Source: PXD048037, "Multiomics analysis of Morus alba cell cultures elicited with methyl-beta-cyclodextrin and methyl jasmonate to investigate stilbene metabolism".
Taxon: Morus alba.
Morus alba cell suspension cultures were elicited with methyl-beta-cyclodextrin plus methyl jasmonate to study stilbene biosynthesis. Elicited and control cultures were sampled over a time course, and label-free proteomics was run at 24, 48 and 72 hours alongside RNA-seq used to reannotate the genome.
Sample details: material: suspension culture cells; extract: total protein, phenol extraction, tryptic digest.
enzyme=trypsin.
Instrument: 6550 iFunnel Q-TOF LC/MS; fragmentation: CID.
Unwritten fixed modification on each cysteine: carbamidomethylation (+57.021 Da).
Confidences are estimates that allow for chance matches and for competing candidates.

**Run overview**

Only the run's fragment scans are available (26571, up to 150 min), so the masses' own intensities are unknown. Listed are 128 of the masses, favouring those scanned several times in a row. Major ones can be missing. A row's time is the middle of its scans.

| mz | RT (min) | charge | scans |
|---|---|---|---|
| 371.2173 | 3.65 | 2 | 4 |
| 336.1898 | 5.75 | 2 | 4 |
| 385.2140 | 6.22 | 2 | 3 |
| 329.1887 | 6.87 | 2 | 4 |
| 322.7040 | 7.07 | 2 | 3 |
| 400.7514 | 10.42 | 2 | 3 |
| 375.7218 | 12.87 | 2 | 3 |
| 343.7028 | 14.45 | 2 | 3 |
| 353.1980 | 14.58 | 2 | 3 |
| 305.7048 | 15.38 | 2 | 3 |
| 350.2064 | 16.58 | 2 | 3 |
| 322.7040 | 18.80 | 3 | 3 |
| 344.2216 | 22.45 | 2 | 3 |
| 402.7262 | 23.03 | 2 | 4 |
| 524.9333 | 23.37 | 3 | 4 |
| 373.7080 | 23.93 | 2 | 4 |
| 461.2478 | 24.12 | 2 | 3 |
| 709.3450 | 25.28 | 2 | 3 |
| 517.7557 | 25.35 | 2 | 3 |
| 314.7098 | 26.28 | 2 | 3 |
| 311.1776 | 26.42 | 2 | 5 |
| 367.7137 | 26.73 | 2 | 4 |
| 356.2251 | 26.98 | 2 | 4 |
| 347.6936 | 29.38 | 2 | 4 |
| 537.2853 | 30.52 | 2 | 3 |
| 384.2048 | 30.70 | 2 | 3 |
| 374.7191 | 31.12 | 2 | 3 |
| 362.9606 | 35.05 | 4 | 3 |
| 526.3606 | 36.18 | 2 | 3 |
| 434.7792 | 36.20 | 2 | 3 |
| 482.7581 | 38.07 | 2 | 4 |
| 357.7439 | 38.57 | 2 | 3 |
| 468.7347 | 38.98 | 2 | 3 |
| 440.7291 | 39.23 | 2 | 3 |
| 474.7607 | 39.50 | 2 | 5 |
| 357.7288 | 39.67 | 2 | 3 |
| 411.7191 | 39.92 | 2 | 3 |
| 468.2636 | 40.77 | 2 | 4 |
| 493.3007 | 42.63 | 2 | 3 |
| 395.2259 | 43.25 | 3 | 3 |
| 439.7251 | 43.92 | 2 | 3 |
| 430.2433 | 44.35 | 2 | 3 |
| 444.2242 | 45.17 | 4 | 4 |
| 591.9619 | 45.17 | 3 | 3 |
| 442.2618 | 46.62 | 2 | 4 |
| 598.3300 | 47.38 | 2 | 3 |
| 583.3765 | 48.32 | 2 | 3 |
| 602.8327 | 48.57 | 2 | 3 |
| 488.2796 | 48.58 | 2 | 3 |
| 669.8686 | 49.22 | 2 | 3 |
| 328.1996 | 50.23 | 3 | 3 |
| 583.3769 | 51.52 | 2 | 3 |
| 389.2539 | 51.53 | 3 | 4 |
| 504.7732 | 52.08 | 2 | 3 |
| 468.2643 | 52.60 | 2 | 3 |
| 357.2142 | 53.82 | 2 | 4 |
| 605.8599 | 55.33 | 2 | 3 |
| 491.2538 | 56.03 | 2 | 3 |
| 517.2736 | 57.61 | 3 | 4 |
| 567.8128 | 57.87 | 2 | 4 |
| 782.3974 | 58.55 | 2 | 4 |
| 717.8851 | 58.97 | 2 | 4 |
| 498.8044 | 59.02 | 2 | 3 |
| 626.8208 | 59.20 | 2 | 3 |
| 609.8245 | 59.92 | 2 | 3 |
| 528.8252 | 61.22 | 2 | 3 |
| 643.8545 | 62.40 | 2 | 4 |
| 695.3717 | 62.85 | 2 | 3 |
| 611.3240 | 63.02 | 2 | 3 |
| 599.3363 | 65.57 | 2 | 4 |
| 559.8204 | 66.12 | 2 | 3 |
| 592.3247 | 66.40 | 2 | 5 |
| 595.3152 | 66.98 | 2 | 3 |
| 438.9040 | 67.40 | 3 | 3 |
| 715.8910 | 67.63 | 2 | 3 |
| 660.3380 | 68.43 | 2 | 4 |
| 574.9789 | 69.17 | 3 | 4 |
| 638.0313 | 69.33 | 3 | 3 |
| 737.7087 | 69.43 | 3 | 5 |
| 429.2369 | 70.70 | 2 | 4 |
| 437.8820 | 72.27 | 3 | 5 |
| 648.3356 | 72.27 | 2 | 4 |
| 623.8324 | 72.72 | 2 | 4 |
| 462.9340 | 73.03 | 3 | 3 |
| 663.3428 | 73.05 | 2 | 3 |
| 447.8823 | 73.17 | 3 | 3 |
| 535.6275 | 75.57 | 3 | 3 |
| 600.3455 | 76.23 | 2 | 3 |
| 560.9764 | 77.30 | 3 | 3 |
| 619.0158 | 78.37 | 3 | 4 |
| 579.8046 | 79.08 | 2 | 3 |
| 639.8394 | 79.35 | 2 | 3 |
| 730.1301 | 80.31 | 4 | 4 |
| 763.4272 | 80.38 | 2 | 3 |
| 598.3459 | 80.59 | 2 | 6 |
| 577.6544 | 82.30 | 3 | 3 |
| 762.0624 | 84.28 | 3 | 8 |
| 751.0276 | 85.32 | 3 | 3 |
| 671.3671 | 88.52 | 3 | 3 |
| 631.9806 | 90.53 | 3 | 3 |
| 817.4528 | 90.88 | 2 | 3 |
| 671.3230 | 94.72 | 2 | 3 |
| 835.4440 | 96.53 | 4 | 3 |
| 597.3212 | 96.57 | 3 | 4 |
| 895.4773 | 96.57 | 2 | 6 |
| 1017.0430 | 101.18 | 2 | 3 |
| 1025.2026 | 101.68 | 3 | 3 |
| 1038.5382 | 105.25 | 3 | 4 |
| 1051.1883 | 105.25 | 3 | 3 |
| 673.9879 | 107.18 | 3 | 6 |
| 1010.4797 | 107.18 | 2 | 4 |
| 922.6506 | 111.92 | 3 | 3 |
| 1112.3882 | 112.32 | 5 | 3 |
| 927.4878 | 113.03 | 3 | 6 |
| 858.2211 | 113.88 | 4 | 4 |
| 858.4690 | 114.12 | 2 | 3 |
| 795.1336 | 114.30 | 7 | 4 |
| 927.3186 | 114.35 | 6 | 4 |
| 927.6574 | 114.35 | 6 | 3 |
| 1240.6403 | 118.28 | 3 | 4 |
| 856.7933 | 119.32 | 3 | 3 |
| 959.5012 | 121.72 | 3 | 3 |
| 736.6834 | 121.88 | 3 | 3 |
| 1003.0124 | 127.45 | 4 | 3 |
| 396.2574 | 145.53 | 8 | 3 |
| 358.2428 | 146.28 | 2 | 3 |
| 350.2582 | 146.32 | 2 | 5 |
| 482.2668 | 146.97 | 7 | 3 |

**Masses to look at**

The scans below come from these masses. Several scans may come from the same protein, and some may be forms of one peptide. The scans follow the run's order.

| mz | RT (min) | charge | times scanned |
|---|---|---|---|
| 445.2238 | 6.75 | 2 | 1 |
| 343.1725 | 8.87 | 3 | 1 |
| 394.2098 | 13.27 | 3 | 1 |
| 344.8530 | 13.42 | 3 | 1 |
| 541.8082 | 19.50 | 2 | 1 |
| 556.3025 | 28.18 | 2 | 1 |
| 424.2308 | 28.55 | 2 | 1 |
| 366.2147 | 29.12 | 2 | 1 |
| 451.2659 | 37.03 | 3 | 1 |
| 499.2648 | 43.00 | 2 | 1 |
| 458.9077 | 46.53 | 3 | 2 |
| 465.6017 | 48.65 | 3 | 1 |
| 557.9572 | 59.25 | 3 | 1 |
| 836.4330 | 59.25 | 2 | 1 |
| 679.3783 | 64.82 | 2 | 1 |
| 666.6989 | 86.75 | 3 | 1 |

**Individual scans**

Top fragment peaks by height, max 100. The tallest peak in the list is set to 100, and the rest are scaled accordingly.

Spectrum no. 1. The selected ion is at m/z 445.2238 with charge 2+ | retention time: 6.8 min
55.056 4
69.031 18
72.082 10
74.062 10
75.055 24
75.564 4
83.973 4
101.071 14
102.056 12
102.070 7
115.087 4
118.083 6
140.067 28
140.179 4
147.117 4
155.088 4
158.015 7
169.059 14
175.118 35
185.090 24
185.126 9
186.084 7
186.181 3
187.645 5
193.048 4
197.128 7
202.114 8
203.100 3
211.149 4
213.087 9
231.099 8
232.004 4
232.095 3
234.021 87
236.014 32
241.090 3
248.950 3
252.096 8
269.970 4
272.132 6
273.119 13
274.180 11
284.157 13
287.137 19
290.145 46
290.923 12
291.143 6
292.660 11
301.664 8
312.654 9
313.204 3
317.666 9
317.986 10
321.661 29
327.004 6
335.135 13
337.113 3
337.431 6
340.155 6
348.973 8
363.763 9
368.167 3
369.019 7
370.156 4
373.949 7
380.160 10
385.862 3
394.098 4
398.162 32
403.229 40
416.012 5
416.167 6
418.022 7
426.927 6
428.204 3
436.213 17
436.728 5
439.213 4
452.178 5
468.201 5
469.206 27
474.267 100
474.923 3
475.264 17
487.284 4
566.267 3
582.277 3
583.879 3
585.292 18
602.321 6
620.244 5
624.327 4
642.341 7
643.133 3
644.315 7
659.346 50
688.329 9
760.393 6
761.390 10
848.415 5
Peak annotations:
y1 +R: 175.118
y2 +D: 290.145
y3 +I: 403.229
y4 +A: 474.267
y5 +Q: 602.321
y5(2+): 301.664
y6 +G: 659.346
y7 +T: 760.393
b2 +ET: 231.099
y2-H2O: 272.132
y2-NH3: 273.119
y5-NH3: 585.292
y5-H2O(2+): 292.660
y6-NH3(2+): 321.661
b2-H2O: 213.087
b4-H2O: 398.162
b5-H2O: 469.206
a1: 102.056
a2: 203.100
parent-H2O(2+): 436.213
internal AI: 185.126
internal TGQ: 287.137
immonium Q: 101.071
What it could be:
1. ETGQAIDR, probability 0.99
Protein: Gamma carbonic anhydrase 1 (L484_026755, W9SCY1, Morus notabilis)

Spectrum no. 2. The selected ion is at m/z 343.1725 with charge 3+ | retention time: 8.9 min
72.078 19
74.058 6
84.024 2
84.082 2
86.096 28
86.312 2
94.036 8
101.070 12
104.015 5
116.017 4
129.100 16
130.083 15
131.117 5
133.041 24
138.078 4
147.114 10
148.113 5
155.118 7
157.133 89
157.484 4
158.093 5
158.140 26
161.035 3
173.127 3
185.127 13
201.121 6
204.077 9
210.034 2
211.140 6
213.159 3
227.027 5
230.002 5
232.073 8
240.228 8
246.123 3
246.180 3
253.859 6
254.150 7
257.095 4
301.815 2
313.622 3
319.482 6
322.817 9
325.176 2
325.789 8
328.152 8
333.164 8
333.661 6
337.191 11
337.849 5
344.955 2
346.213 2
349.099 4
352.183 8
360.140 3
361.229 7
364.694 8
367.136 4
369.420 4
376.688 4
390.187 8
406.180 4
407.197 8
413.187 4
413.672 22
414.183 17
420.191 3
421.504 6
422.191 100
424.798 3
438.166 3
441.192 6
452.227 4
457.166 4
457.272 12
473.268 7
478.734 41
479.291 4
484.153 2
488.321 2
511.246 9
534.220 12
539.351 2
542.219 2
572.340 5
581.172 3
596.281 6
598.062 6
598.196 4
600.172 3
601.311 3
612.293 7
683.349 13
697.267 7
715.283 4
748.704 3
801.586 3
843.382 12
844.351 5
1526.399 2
Peak annotations:
y1 +K: 147.114
y2 +V: 246.180
y6: 683.349
y7 +C: 843.382
y7(2+): 422.191
y8(2+) +L: 478.734
b2 +AL: 185.127
b8(2+): 441.192
y6-NH3(2+): 333.661
y7-H2O(2+): 413.187
y7-NH3(2+): 413.672
a2: 157.133
internal CA: 232.073
internal DHN: 367.136
immonium V: 72.078
immonium K-NH3: 84.082
immonium L/I: 86.096
immonium C(cam): 133.041
What it could be:
1. ALCADHNVK, probability 0.98
Protein: 40S ribosomal protein S12 (L484_003301, W9RC98, Morus notabilis)

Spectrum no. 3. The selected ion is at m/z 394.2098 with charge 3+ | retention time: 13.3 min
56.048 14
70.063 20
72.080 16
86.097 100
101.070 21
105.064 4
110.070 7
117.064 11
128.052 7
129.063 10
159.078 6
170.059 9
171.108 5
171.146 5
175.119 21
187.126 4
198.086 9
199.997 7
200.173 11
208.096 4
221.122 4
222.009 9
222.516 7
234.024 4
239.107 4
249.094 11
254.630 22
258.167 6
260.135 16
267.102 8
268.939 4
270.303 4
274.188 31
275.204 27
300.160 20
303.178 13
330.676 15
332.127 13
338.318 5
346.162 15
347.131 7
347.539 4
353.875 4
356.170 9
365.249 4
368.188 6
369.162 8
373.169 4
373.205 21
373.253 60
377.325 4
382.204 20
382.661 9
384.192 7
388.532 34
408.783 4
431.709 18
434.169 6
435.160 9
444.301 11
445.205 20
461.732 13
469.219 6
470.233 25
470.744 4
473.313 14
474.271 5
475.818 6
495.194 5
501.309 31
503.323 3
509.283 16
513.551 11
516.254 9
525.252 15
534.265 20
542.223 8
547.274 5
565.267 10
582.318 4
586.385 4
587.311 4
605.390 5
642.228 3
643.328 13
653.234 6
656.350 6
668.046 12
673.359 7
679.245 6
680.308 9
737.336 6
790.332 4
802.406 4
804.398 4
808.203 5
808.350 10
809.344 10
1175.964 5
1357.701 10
Peak annotations:
y1 +R: 175.119
y2 +V: 274.188
y3 +V: 373.253
y4 +A: 444.301
y5 +G: 501.309
y7 +GD: 673.359
y8 +E: 802.406
y9(2+) +H: 470.233
y10(2+) +Q: 534.265
b4(2+): 254.630
b5 +G: 565.267
b6 +D: 680.308
b7 +G: 737.336
b7(2+): 369.162
b8 +A: 808.350
y6-NH3(2+): 300.160
y10-H2O(2+): 525.252
b9-H2O(2+): 445.205
parent-NH3(3+): 388.532
immonium V: 72.080
immonium L/I: 86.097
immonium Q: 101.070
immonium H: 110.070
What it could be:
1. LQHEGDGAVVR, probability 0.99
Protein: Pirin-like protein (L484_021745, W9RWF5, Morus notabilis)

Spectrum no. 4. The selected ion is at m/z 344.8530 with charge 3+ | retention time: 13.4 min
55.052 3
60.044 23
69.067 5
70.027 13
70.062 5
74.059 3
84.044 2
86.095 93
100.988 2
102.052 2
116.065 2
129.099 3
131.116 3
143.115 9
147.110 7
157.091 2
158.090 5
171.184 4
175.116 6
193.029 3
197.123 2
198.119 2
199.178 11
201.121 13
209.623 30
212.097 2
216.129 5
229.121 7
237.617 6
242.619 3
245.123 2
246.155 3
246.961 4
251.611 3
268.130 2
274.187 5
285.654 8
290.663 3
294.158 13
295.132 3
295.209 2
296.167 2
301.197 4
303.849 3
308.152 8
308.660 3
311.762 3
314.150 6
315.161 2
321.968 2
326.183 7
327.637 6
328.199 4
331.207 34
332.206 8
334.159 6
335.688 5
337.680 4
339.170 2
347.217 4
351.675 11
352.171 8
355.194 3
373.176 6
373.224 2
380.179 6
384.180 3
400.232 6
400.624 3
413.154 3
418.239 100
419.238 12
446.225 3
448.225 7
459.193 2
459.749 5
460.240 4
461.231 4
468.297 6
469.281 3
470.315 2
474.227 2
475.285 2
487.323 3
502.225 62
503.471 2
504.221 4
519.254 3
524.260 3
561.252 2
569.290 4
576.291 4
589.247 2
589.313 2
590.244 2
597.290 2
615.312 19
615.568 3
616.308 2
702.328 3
Peak annotations:
y1 +R: 175.116
y2 +V: 274.187
y3 +G: 331.207
y4 +S: 418.239
y4(2+): 209.623
b3 +TRD: 373.176
b4 +E: 502.225
b4(2+): 251.611
b5 +I: 615.312
b5(2+): 308.152
b6 +S: 702.328
b6(2+): 351.675
b7(2+) +G: 380.179
y1-NH3: 158.090
y4-H2O: 400.232
b5-H2O: 597.290
a1: 74.059
a4: 474.227
parent-NH3(3+): 339.170
internal IS: 201.121
immonium S: 60.044
immonium E-H2O: 84.044
immonium L/I: 86.095
What it could be:
1. TRDEISGVR, probability 0.99
Protein: Pyruvate dehydrogenase E1 component subunit alpha (L484_027852, W9RNK6, Morus notabilis)

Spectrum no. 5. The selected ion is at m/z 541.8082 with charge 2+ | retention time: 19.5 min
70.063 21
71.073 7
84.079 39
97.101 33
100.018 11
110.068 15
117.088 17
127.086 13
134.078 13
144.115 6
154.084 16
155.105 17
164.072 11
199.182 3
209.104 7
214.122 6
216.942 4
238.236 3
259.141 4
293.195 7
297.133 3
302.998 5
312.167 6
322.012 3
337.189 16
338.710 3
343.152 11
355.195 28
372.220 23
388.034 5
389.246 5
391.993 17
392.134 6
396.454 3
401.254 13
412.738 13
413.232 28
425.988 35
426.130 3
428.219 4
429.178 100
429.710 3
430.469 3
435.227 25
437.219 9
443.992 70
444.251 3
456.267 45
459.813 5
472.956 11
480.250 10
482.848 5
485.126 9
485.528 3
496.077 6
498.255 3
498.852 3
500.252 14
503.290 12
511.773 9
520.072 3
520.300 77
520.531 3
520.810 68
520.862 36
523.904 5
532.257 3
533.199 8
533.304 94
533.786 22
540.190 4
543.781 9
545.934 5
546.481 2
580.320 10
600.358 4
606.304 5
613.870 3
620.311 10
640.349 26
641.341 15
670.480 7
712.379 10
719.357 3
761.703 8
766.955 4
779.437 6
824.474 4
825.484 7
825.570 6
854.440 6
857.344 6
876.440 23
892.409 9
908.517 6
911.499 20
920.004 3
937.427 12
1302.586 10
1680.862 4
Peak annotations:
y3 +LTR: 389.246
y5 +GG: 503.290
y6 +H: 640.349
y8 +LA: 824.474
y8(2+): 412.738
y9 +S: 911.499
b2 +K[Carbamyl]S: 259.141
b3 +L: 372.220
b5 +AH: 580.320
y6-NH3(2+): 312.167
b3-NH3: 355.195
b6-NH3: 620.311
a1: 144.115
parent-NH3(2+): 533.304
What it could be:
1. K[Carbamyl]SLAHGGLTR, probability 0.25
Protein: 40S ribosomal protein S12 (L484_003301, W9RC98, Morus notabilis), if the peptide is right

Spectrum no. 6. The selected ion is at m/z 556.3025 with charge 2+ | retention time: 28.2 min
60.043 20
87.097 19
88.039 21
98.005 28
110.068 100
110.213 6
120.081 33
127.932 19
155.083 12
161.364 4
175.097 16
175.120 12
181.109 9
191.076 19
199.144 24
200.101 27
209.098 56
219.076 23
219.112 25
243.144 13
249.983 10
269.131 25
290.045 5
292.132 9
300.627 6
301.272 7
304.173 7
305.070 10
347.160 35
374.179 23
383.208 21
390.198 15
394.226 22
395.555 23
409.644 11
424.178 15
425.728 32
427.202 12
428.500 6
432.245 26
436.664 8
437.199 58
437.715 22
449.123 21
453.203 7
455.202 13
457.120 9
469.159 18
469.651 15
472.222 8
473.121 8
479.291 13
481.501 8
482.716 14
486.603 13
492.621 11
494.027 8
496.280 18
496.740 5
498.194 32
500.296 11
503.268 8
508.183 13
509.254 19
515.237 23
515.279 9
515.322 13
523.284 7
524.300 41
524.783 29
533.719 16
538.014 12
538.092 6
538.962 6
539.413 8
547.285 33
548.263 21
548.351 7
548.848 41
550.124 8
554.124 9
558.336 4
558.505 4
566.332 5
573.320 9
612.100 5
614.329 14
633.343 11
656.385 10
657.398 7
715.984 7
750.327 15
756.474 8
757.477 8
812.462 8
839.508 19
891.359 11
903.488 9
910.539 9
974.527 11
Peak annotations:
y1 +R: 175.120
y5: 515.322
y7 +AA: 657.398
y8 +V: 756.474
y9 +M[Oxidation]: 903.488
y10 +A: 974.527
b2 +HA: 209.098
b4 +M[Oxidation]V: 455.202
y10-CH4SO: 910.539
b4-H2O: 437.199
a2: 181.109
parent-CH4SO(2+): 524.300
parent-H2O(2+): 547.285
immonium H: 110.068
What it could be:
1. HAM[Oxidation]VAAGALVR, probability 0.90
Protein: Gamma carbonic anhydrase 1 (L484_026755, W9SCY1, Morus notabilis)

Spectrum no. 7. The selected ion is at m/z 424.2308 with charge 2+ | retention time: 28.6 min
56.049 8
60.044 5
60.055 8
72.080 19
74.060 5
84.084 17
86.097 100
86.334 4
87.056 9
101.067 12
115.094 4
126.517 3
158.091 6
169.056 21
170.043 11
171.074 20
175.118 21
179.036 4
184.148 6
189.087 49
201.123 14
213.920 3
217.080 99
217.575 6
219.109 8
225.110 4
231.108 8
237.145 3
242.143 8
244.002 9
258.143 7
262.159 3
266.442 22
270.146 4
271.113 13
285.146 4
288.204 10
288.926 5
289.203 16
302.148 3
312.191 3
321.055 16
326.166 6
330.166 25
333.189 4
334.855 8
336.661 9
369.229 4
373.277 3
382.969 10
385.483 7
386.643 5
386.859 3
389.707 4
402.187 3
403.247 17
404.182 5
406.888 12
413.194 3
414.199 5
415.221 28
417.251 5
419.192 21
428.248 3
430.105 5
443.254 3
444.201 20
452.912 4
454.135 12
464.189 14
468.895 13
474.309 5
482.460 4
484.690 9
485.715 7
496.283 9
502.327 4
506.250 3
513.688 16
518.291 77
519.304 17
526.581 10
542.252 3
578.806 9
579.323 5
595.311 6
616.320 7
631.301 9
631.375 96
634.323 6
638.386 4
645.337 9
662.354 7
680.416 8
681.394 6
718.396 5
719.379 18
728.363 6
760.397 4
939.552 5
Peak annotations:
y1 +R: 175.118
y2 +L: 288.204
y3 +E: 417.251
y4 +T: 518.291
y5 +I: 631.375
b2 +SE: 217.080
b3 +I: 330.166
y1-NH3: 158.091
b5-H2O: 542.252
a1: 60.044
a2: 189.087
parent-H2O(2+): 415.221
immonium T: 74.060
immonium L/I: 86.097
What it could be:
1. SEITELR, probability 0.60
Protein: Keratin, type I cytoskeletal 10 (KRT10, P13645, Homo sapiens) (or a close relative), a common contaminant, if the peptide is right

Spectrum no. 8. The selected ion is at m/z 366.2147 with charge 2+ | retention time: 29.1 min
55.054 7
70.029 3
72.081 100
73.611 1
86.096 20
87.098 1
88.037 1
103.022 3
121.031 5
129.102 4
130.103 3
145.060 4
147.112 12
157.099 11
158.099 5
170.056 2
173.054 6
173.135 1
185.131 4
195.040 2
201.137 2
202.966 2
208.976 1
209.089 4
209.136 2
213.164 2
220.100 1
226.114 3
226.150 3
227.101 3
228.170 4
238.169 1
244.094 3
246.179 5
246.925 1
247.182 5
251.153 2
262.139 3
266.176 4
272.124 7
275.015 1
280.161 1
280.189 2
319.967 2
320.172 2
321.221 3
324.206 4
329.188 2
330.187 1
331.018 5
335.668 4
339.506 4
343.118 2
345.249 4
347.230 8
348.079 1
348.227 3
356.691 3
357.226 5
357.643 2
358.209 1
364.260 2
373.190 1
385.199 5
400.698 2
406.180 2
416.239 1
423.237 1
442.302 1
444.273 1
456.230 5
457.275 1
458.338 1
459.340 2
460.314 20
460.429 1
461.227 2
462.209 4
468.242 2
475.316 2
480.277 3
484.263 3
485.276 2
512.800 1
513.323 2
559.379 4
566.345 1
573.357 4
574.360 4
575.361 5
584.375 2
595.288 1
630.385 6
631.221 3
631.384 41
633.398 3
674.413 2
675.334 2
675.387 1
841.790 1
Peak annotations:
y1 +K: 147.112
y2 +V: 246.179
y3 +T: 347.230
y4 +L: 460.314
y5 +V: 559.379
y5(2+): 280.189
b2 +DG: 173.054
b3 +V: 272.124
y1-H2O: 129.102
y2-H2O: 228.170
y4-H2O: 442.302
b5-H2O: 468.242
a2: 145.060
immonium V: 72.081
immonium L/I: 86.096
What it could be:
1. DGVLTVK, probability 0.90
Protein: a variant or close relative of SHSP domain-containing protein (L484_003777, W9QZZ7, Morus notabilis)

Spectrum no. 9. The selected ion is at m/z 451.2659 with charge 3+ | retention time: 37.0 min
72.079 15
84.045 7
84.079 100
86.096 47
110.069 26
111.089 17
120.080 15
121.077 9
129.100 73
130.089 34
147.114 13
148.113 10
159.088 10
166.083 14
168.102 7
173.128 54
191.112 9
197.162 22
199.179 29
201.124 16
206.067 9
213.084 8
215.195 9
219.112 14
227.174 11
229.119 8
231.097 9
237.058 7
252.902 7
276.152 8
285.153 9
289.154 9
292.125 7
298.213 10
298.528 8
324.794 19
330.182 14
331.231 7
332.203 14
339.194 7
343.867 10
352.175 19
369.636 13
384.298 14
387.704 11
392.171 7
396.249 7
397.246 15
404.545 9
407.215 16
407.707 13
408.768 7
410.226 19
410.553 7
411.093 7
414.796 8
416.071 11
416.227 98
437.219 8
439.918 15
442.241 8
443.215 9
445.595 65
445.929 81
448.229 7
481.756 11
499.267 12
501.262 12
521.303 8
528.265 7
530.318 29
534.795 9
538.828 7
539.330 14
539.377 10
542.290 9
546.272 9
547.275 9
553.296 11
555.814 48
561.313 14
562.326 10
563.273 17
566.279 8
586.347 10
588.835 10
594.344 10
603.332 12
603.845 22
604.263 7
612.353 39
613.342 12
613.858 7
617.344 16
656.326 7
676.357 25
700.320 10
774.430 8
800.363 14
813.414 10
Peak annotations:
y1 +K: 147.114
y2 +E: 276.152
y6: 676.357
y7 +H: 813.414
y7(2+): 407.215
y9(2+) +LA: 499.267
y10(2+) +I: 555.814
y11(2+) +L: 612.353
b7(2+): 396.249
b10(2+) +IAT: 538.828
y11-NH3(2+): 603.845
b10-NH3(2+): 530.318
b11-H2O(2+): 594.344
parent-NH3(3+): 445.595
internal ILA: 298.213
internal LAHD: 437.219
immonium E-H2O: 84.045
immonium L/I: 86.096
immonium H: 110.069
parent-NH3(3+)+i: 445.929
What it could be:
1. KLILAHDIATEK, probability 0.90
Protein: Pyruvate dehydrogenase E1 component subunit alpha (L484_027852, W9RNK6, Morus notabilis)

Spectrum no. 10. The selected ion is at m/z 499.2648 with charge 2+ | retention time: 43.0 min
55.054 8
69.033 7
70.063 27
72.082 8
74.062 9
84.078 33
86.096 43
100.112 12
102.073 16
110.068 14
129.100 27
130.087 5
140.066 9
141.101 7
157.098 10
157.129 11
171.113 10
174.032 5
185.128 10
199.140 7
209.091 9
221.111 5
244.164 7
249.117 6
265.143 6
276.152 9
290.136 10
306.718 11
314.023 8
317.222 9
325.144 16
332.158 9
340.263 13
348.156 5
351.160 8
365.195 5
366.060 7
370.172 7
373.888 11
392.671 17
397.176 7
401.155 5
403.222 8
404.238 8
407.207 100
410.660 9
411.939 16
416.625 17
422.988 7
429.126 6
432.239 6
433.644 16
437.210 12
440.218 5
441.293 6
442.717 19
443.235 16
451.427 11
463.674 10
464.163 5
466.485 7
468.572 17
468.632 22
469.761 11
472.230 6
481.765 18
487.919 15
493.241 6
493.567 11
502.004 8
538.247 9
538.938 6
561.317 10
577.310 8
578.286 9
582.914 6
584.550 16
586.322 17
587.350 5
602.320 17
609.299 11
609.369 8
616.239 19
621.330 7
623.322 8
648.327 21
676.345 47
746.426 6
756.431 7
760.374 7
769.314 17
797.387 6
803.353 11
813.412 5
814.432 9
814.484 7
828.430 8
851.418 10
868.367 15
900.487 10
Relative to scan 9, this peptide measures about 354.26 Da lighter. Recurring here: that scan's y2, y6, y7 and y7(2+).
Peak annotations:
y2 +EK: 276.152
y5 +IAT: 561.317
y6 +D: 676.345
y7 +H: 813.412
y7(2+): 407.207
y8(2+) +A: 442.717
b2 +LA: 185.128
b4 +HD: 437.210
b6 +IA: 621.330
b8 +TE: 851.418
y1-H2O: 129.100
y1-NH3: 130.087
immonium L/I: 86.096
immonium H: 110.068
What it could be:
1. LAHDIATEK, probability 0.90
Protein: Pyruvate dehydrogenase E1 component subunit alpha (L484_027852, W9RNK6, Morus notabilis)

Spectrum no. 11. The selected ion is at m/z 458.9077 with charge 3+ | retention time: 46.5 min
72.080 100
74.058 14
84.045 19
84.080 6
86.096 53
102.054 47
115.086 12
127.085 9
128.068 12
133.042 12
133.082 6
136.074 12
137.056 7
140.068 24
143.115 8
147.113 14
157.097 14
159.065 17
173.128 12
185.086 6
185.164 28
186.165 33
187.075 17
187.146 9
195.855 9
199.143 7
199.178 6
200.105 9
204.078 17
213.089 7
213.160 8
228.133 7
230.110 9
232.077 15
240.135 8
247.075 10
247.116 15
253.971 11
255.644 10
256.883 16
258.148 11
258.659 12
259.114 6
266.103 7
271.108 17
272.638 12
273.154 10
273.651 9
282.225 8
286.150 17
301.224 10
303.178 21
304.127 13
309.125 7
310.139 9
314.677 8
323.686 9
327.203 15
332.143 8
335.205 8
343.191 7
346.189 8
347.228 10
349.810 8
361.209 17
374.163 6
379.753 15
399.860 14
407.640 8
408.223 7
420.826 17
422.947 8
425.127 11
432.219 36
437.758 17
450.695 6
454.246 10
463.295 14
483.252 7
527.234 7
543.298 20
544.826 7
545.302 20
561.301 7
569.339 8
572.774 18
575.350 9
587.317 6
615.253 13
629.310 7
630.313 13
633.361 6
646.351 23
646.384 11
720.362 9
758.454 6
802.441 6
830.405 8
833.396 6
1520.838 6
Peak annotations:
y2 +QR: 303.178
y3 +E: 432.219
y4 +L: 545.302
y4(2+): 273.154
y5 +T: 646.351
b2 +VI: 213.160
b5 +ACV: 543.298
b8 +GET: 830.405
y2-NH3: 286.150
y5-H2O(2+): 314.677
y10-H2O(2+): 572.774
y11-H2O(2+): 629.310
a2: 185.164
immonium V: 72.080
immonium E-H2O: 84.045
immonium L/I: 86.096
immonium E: 102.054
immonium C(cam): 133.042
What it could be:
1. VIACVGETLEQR, probability 0.99
Protein: Triosephosphate isomerase, cytosolic (L484_010743, W9S728, Morus notabilis)

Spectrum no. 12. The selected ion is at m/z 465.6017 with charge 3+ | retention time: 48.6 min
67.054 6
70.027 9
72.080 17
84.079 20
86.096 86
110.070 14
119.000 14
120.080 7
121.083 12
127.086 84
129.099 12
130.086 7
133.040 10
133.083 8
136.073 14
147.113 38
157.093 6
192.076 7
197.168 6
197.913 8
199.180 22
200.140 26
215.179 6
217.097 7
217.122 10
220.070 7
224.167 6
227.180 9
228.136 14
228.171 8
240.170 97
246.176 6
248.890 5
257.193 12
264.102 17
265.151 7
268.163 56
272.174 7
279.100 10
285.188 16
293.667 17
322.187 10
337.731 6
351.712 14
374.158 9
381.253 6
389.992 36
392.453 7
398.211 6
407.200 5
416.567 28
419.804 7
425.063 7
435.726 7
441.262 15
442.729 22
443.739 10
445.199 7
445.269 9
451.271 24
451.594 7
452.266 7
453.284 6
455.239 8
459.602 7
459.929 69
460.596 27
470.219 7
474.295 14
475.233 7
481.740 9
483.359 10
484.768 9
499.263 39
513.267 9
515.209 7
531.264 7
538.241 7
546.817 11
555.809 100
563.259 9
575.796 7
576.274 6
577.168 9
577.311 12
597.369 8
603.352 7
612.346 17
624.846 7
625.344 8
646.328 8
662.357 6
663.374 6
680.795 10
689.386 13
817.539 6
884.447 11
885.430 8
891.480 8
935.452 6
Against scan 9, the neutral mass is about 43.01 Da heavier. The peaks in common include scan 9's y1, y9(2+), y10(2+) and y11(2+).
Peak annotations:
y1 +K: 147.113
y8: 884.447
y8(2+): 442.729
y9(2+) +L: 499.263
y10(2+) +I: 555.809
y11(2+) +L: 612.346
b2 +K[Carbamyl]L: 285.188
b8(2+): 474.295
b11(2+) +ATE: 624.846
y1-NH3: 130.086
y7-H2O(2+): 398.211
y10-H2O(2+): 546.817
y11-H2O(2+): 603.352
b2-NH3: 268.163
b3-NH3: 381.253
b6-NH3(2+): 351.712
a2: 257.193
parent-H2O(3+): 459.602
parent-NH3(3+): 459.929
internal LAH: 322.187
immonium K-NH3: 84.079
immonium L/I: 86.096
immonium H: 110.070
b11(2+)+i: 625.344
What it could be:
1. K[Carbamyl]LILAHDIATEK, probability 0.70
Protein: Pyruvate dehydrogenase E1 component subunit alpha (L484_027852, W9RNK6, Morus notabilis), if the peptide is right

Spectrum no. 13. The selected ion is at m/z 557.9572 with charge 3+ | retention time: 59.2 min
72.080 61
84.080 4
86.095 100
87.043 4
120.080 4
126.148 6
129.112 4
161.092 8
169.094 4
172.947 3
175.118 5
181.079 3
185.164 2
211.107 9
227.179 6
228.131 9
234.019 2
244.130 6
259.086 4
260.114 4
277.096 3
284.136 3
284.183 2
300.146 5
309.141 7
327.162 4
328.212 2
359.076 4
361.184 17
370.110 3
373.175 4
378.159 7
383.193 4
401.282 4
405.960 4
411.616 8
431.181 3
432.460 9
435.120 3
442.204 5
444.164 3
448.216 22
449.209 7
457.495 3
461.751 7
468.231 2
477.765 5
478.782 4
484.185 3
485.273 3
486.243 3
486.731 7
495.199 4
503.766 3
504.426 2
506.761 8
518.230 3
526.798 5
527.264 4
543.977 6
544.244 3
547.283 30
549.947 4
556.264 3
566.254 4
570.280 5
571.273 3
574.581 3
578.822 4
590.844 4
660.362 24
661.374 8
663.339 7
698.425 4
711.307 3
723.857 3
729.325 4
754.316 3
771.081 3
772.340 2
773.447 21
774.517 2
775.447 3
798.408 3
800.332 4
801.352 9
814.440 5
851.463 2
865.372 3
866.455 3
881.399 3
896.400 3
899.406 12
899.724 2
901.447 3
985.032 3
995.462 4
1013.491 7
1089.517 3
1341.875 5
Peak annotations:
y1 +R: 175.118
y3 +GE: 361.184
y4 +S: 448.216
y5 +V: 547.283
y6 +L: 660.362
y7 +L: 773.447
b2 +VQ: 228.131
b5 +VED: 571.273
b7 +DN: 800.332
b8 +V: 899.406
y4-NH3: 431.181
y9-NH3(2+): 485.273
b2-NH3: 211.107
b8-H2O: 881.399
b9-NH3: 995.462
a7: 772.340
internal VSG: 244.130
immonium V: 72.080
immonium L/I: 86.095
immonium R: 129.112
What it could be:
1. VQVEDDNVLLVSGER, probability 0.99
Protein: SHSP domain-containing protein (L484_003777, W9QZZ7, Morus notabilis)

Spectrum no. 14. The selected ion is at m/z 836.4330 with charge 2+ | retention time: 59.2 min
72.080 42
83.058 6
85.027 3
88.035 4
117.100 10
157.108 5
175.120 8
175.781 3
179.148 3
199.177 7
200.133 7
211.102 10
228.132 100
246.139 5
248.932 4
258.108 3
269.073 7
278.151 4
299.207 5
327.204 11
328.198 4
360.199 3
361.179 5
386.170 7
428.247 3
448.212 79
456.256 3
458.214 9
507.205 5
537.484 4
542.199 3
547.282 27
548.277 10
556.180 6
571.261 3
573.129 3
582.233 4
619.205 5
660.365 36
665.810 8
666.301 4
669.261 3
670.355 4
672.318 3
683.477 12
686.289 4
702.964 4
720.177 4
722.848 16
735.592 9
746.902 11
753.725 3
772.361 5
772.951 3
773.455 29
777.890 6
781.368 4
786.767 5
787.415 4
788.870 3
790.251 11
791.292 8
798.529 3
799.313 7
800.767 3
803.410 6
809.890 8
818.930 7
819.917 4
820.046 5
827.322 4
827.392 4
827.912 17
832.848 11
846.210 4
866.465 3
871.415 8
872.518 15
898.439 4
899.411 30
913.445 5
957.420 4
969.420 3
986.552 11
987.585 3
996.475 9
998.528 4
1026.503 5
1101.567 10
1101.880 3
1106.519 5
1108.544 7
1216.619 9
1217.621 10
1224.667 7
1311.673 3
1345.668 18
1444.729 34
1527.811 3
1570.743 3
Same neutral mass as scan 13, at another charge and at about the same time. Shared peaks include that scan's b5, b8, y1, y3, y4, y5, y6 and y7.
Peak annotations:
y1 +R: 175.120
y3 +GE: 361.179
y4 +S: 448.212
y5 +V: 547.282
y6 +L: 660.365
y7 +L: 773.455
y8 +V: 872.518
y9 +N: 986.552
y11 +DD: 1216.619
y12 +E: 1345.668
y13 +V: 1444.729
b2 +VQ: 228.132
b3 +V: 327.204
b5 +ED: 571.261
b6 +D: 686.289
b8 +NV: 899.411
b11 +LLV: 1224.667
b12 +S: 1311.673
y1-H2O: 157.108
y8-NH3(2+): 428.247
y14-H2O(2+): 777.890
b6-NH3: 669.261
b10-NH3: 1108.544
a3: 299.207
a8: 871.415
parent-NH3(2+): 827.912
immonium V: 72.080
y11+i: 1217.621
What it could be:
1. VQVEDDNVLLVSGER, probability 0.99
Protein: SHSP domain-containing protein (L484_003777, W9QZZ7, Morus notabilis)

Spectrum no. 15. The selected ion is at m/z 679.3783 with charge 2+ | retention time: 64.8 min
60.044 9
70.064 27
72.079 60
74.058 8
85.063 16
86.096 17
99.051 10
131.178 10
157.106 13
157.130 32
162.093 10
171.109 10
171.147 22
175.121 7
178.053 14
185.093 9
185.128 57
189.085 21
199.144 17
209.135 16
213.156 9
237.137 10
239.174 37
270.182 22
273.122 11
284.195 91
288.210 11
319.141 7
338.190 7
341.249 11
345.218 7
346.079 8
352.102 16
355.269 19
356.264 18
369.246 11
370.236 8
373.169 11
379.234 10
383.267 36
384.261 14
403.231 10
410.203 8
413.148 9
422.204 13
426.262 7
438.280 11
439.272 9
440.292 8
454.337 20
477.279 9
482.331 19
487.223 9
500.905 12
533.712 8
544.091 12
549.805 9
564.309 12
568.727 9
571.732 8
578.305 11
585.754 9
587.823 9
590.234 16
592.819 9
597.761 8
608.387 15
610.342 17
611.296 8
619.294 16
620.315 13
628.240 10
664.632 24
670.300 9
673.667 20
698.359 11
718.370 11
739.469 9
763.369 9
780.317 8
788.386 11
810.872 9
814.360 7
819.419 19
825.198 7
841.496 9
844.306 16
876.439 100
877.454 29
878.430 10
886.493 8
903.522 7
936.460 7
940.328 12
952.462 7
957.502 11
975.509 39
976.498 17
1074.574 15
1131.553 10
Peak annotations: -
What it could be: no reliable match

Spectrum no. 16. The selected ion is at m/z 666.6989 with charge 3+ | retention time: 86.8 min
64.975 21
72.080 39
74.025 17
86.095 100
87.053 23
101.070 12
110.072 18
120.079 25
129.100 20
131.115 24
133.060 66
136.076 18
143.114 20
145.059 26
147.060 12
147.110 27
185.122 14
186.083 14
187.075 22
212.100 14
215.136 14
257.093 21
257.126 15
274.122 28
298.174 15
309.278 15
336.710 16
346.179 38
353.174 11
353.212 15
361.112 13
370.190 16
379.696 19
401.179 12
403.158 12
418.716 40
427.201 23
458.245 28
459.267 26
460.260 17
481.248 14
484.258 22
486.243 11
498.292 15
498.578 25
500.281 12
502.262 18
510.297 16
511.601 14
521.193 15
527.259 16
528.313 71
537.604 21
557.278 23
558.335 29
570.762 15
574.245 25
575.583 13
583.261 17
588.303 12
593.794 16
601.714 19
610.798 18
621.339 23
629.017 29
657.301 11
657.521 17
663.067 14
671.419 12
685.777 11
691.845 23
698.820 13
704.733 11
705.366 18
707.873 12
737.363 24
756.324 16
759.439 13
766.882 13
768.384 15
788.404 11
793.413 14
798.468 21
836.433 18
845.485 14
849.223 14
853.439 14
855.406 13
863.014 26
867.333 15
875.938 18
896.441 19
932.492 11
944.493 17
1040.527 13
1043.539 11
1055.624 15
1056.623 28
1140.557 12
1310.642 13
Peak annotations:
y3 +GNR: 346.179
y4 +I: 459.267
y5 +V: 558.335
y6 +L: 671.419
y8 +SS: 845.485
y10 +PL: 1055.624
y10(2+): 528.313
y15(2+): 798.468
y16(2+) +E: 863.014
b2 +IC: 274.122
b3 +E: 403.158
b9: 1040.527
b12-NH3: 1310.642
internal PLS: 298.174
internal PLSSL: 498.292
immonium V: 72.080
immonium L/I: 86.095
What it could be:
1. ICEAIDKIPLSSLVIGNR, probability 0.90
Protein: MaUSP1-like protein (A0A9E8MGS8, Morus alba)

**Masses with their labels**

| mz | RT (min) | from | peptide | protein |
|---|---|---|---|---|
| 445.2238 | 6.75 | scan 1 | ETGQAIDR | Gamma carbonic anhydrase 1 (W9SCY1) |
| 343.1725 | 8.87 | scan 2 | ALCADHNVK | 40S ribosomal protein S12 (W9RC98) |
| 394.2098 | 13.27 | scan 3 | LQHEGDGAVVR | Pirin-like protein (W9RWF5) |
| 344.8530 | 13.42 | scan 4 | TRDEISGVR | Pyruvate dehydrogenase E1 component subunit alpha (W9RNK6) |
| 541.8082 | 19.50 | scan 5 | K[Carbamyl]SLAHGGLTR (only a guess) | 40S ribosomal protein S12 (W9RC98), if the peptide is right |
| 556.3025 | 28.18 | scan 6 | HAM[Oxidation]VAAGALVR | Gamma carbonic anhydrase 1 (W9SCY1) |
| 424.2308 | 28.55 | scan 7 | SEITELR (uncertain) | KRT10 of Homo sapiens (or a close relative), a contaminant, if the peptide is right |
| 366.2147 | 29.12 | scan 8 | DGVLTVK | a variant or close relative of SHSP domain-containing protein (W9QZZ7) |
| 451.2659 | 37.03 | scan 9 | KLILAHDIATEK | Pyruvate dehydrogenase E1 component subunit alpha (W9RNK6) |
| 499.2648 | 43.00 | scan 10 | LAHDIATEK | Pyruvate dehydrogenase E1 component subunit alpha (W9RNK6) |
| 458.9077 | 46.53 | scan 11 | VIACVGETLEQR | Triosephosphate isomerase, cytosolic (W9S728) |
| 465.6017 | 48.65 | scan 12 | K[Carbamyl]LILAHDIATEK (uncertain) | Pyruvate dehydrogenase E1 component subunit alpha (W9RNK6), if the peptide is right |
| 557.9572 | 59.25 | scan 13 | VQVEDDNVLLVSGER | SHSP domain-containing protein (W9QZZ7) |
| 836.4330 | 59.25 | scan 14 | VQVEDDNVLLVSGER | SHSP domain-containing protein (W9QZZ7) |
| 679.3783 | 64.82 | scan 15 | unknown | - |
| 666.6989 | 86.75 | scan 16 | ICEAIDKIPLSSLVIGNR | MaUSP1-like protein (A0A9E8MGS8) |

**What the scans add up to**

- Scans 1 and 6: 2 peptides of Gamma carbonic anhydrase 1 (L484_026755, W9SCY1, Morus notabilis). These scans cover residues 17-24 and 160-170 of its 271 residues.
- Scans 4, 9 and 10: 3 peptides of Pyruvate dehydrogenase E1 component subunit alpha (L484_027852, W9RNK6, Morus notabilis). These scans cover residues 237-245 and 256-267 of its 324 residues. Scan 12 may belong here too.
- Scans 8, 13 and 14: 2 peptides of SHSP domain-containing protein (L484_003777, W9QZZ7, Morus notabilis) or of its close relatives.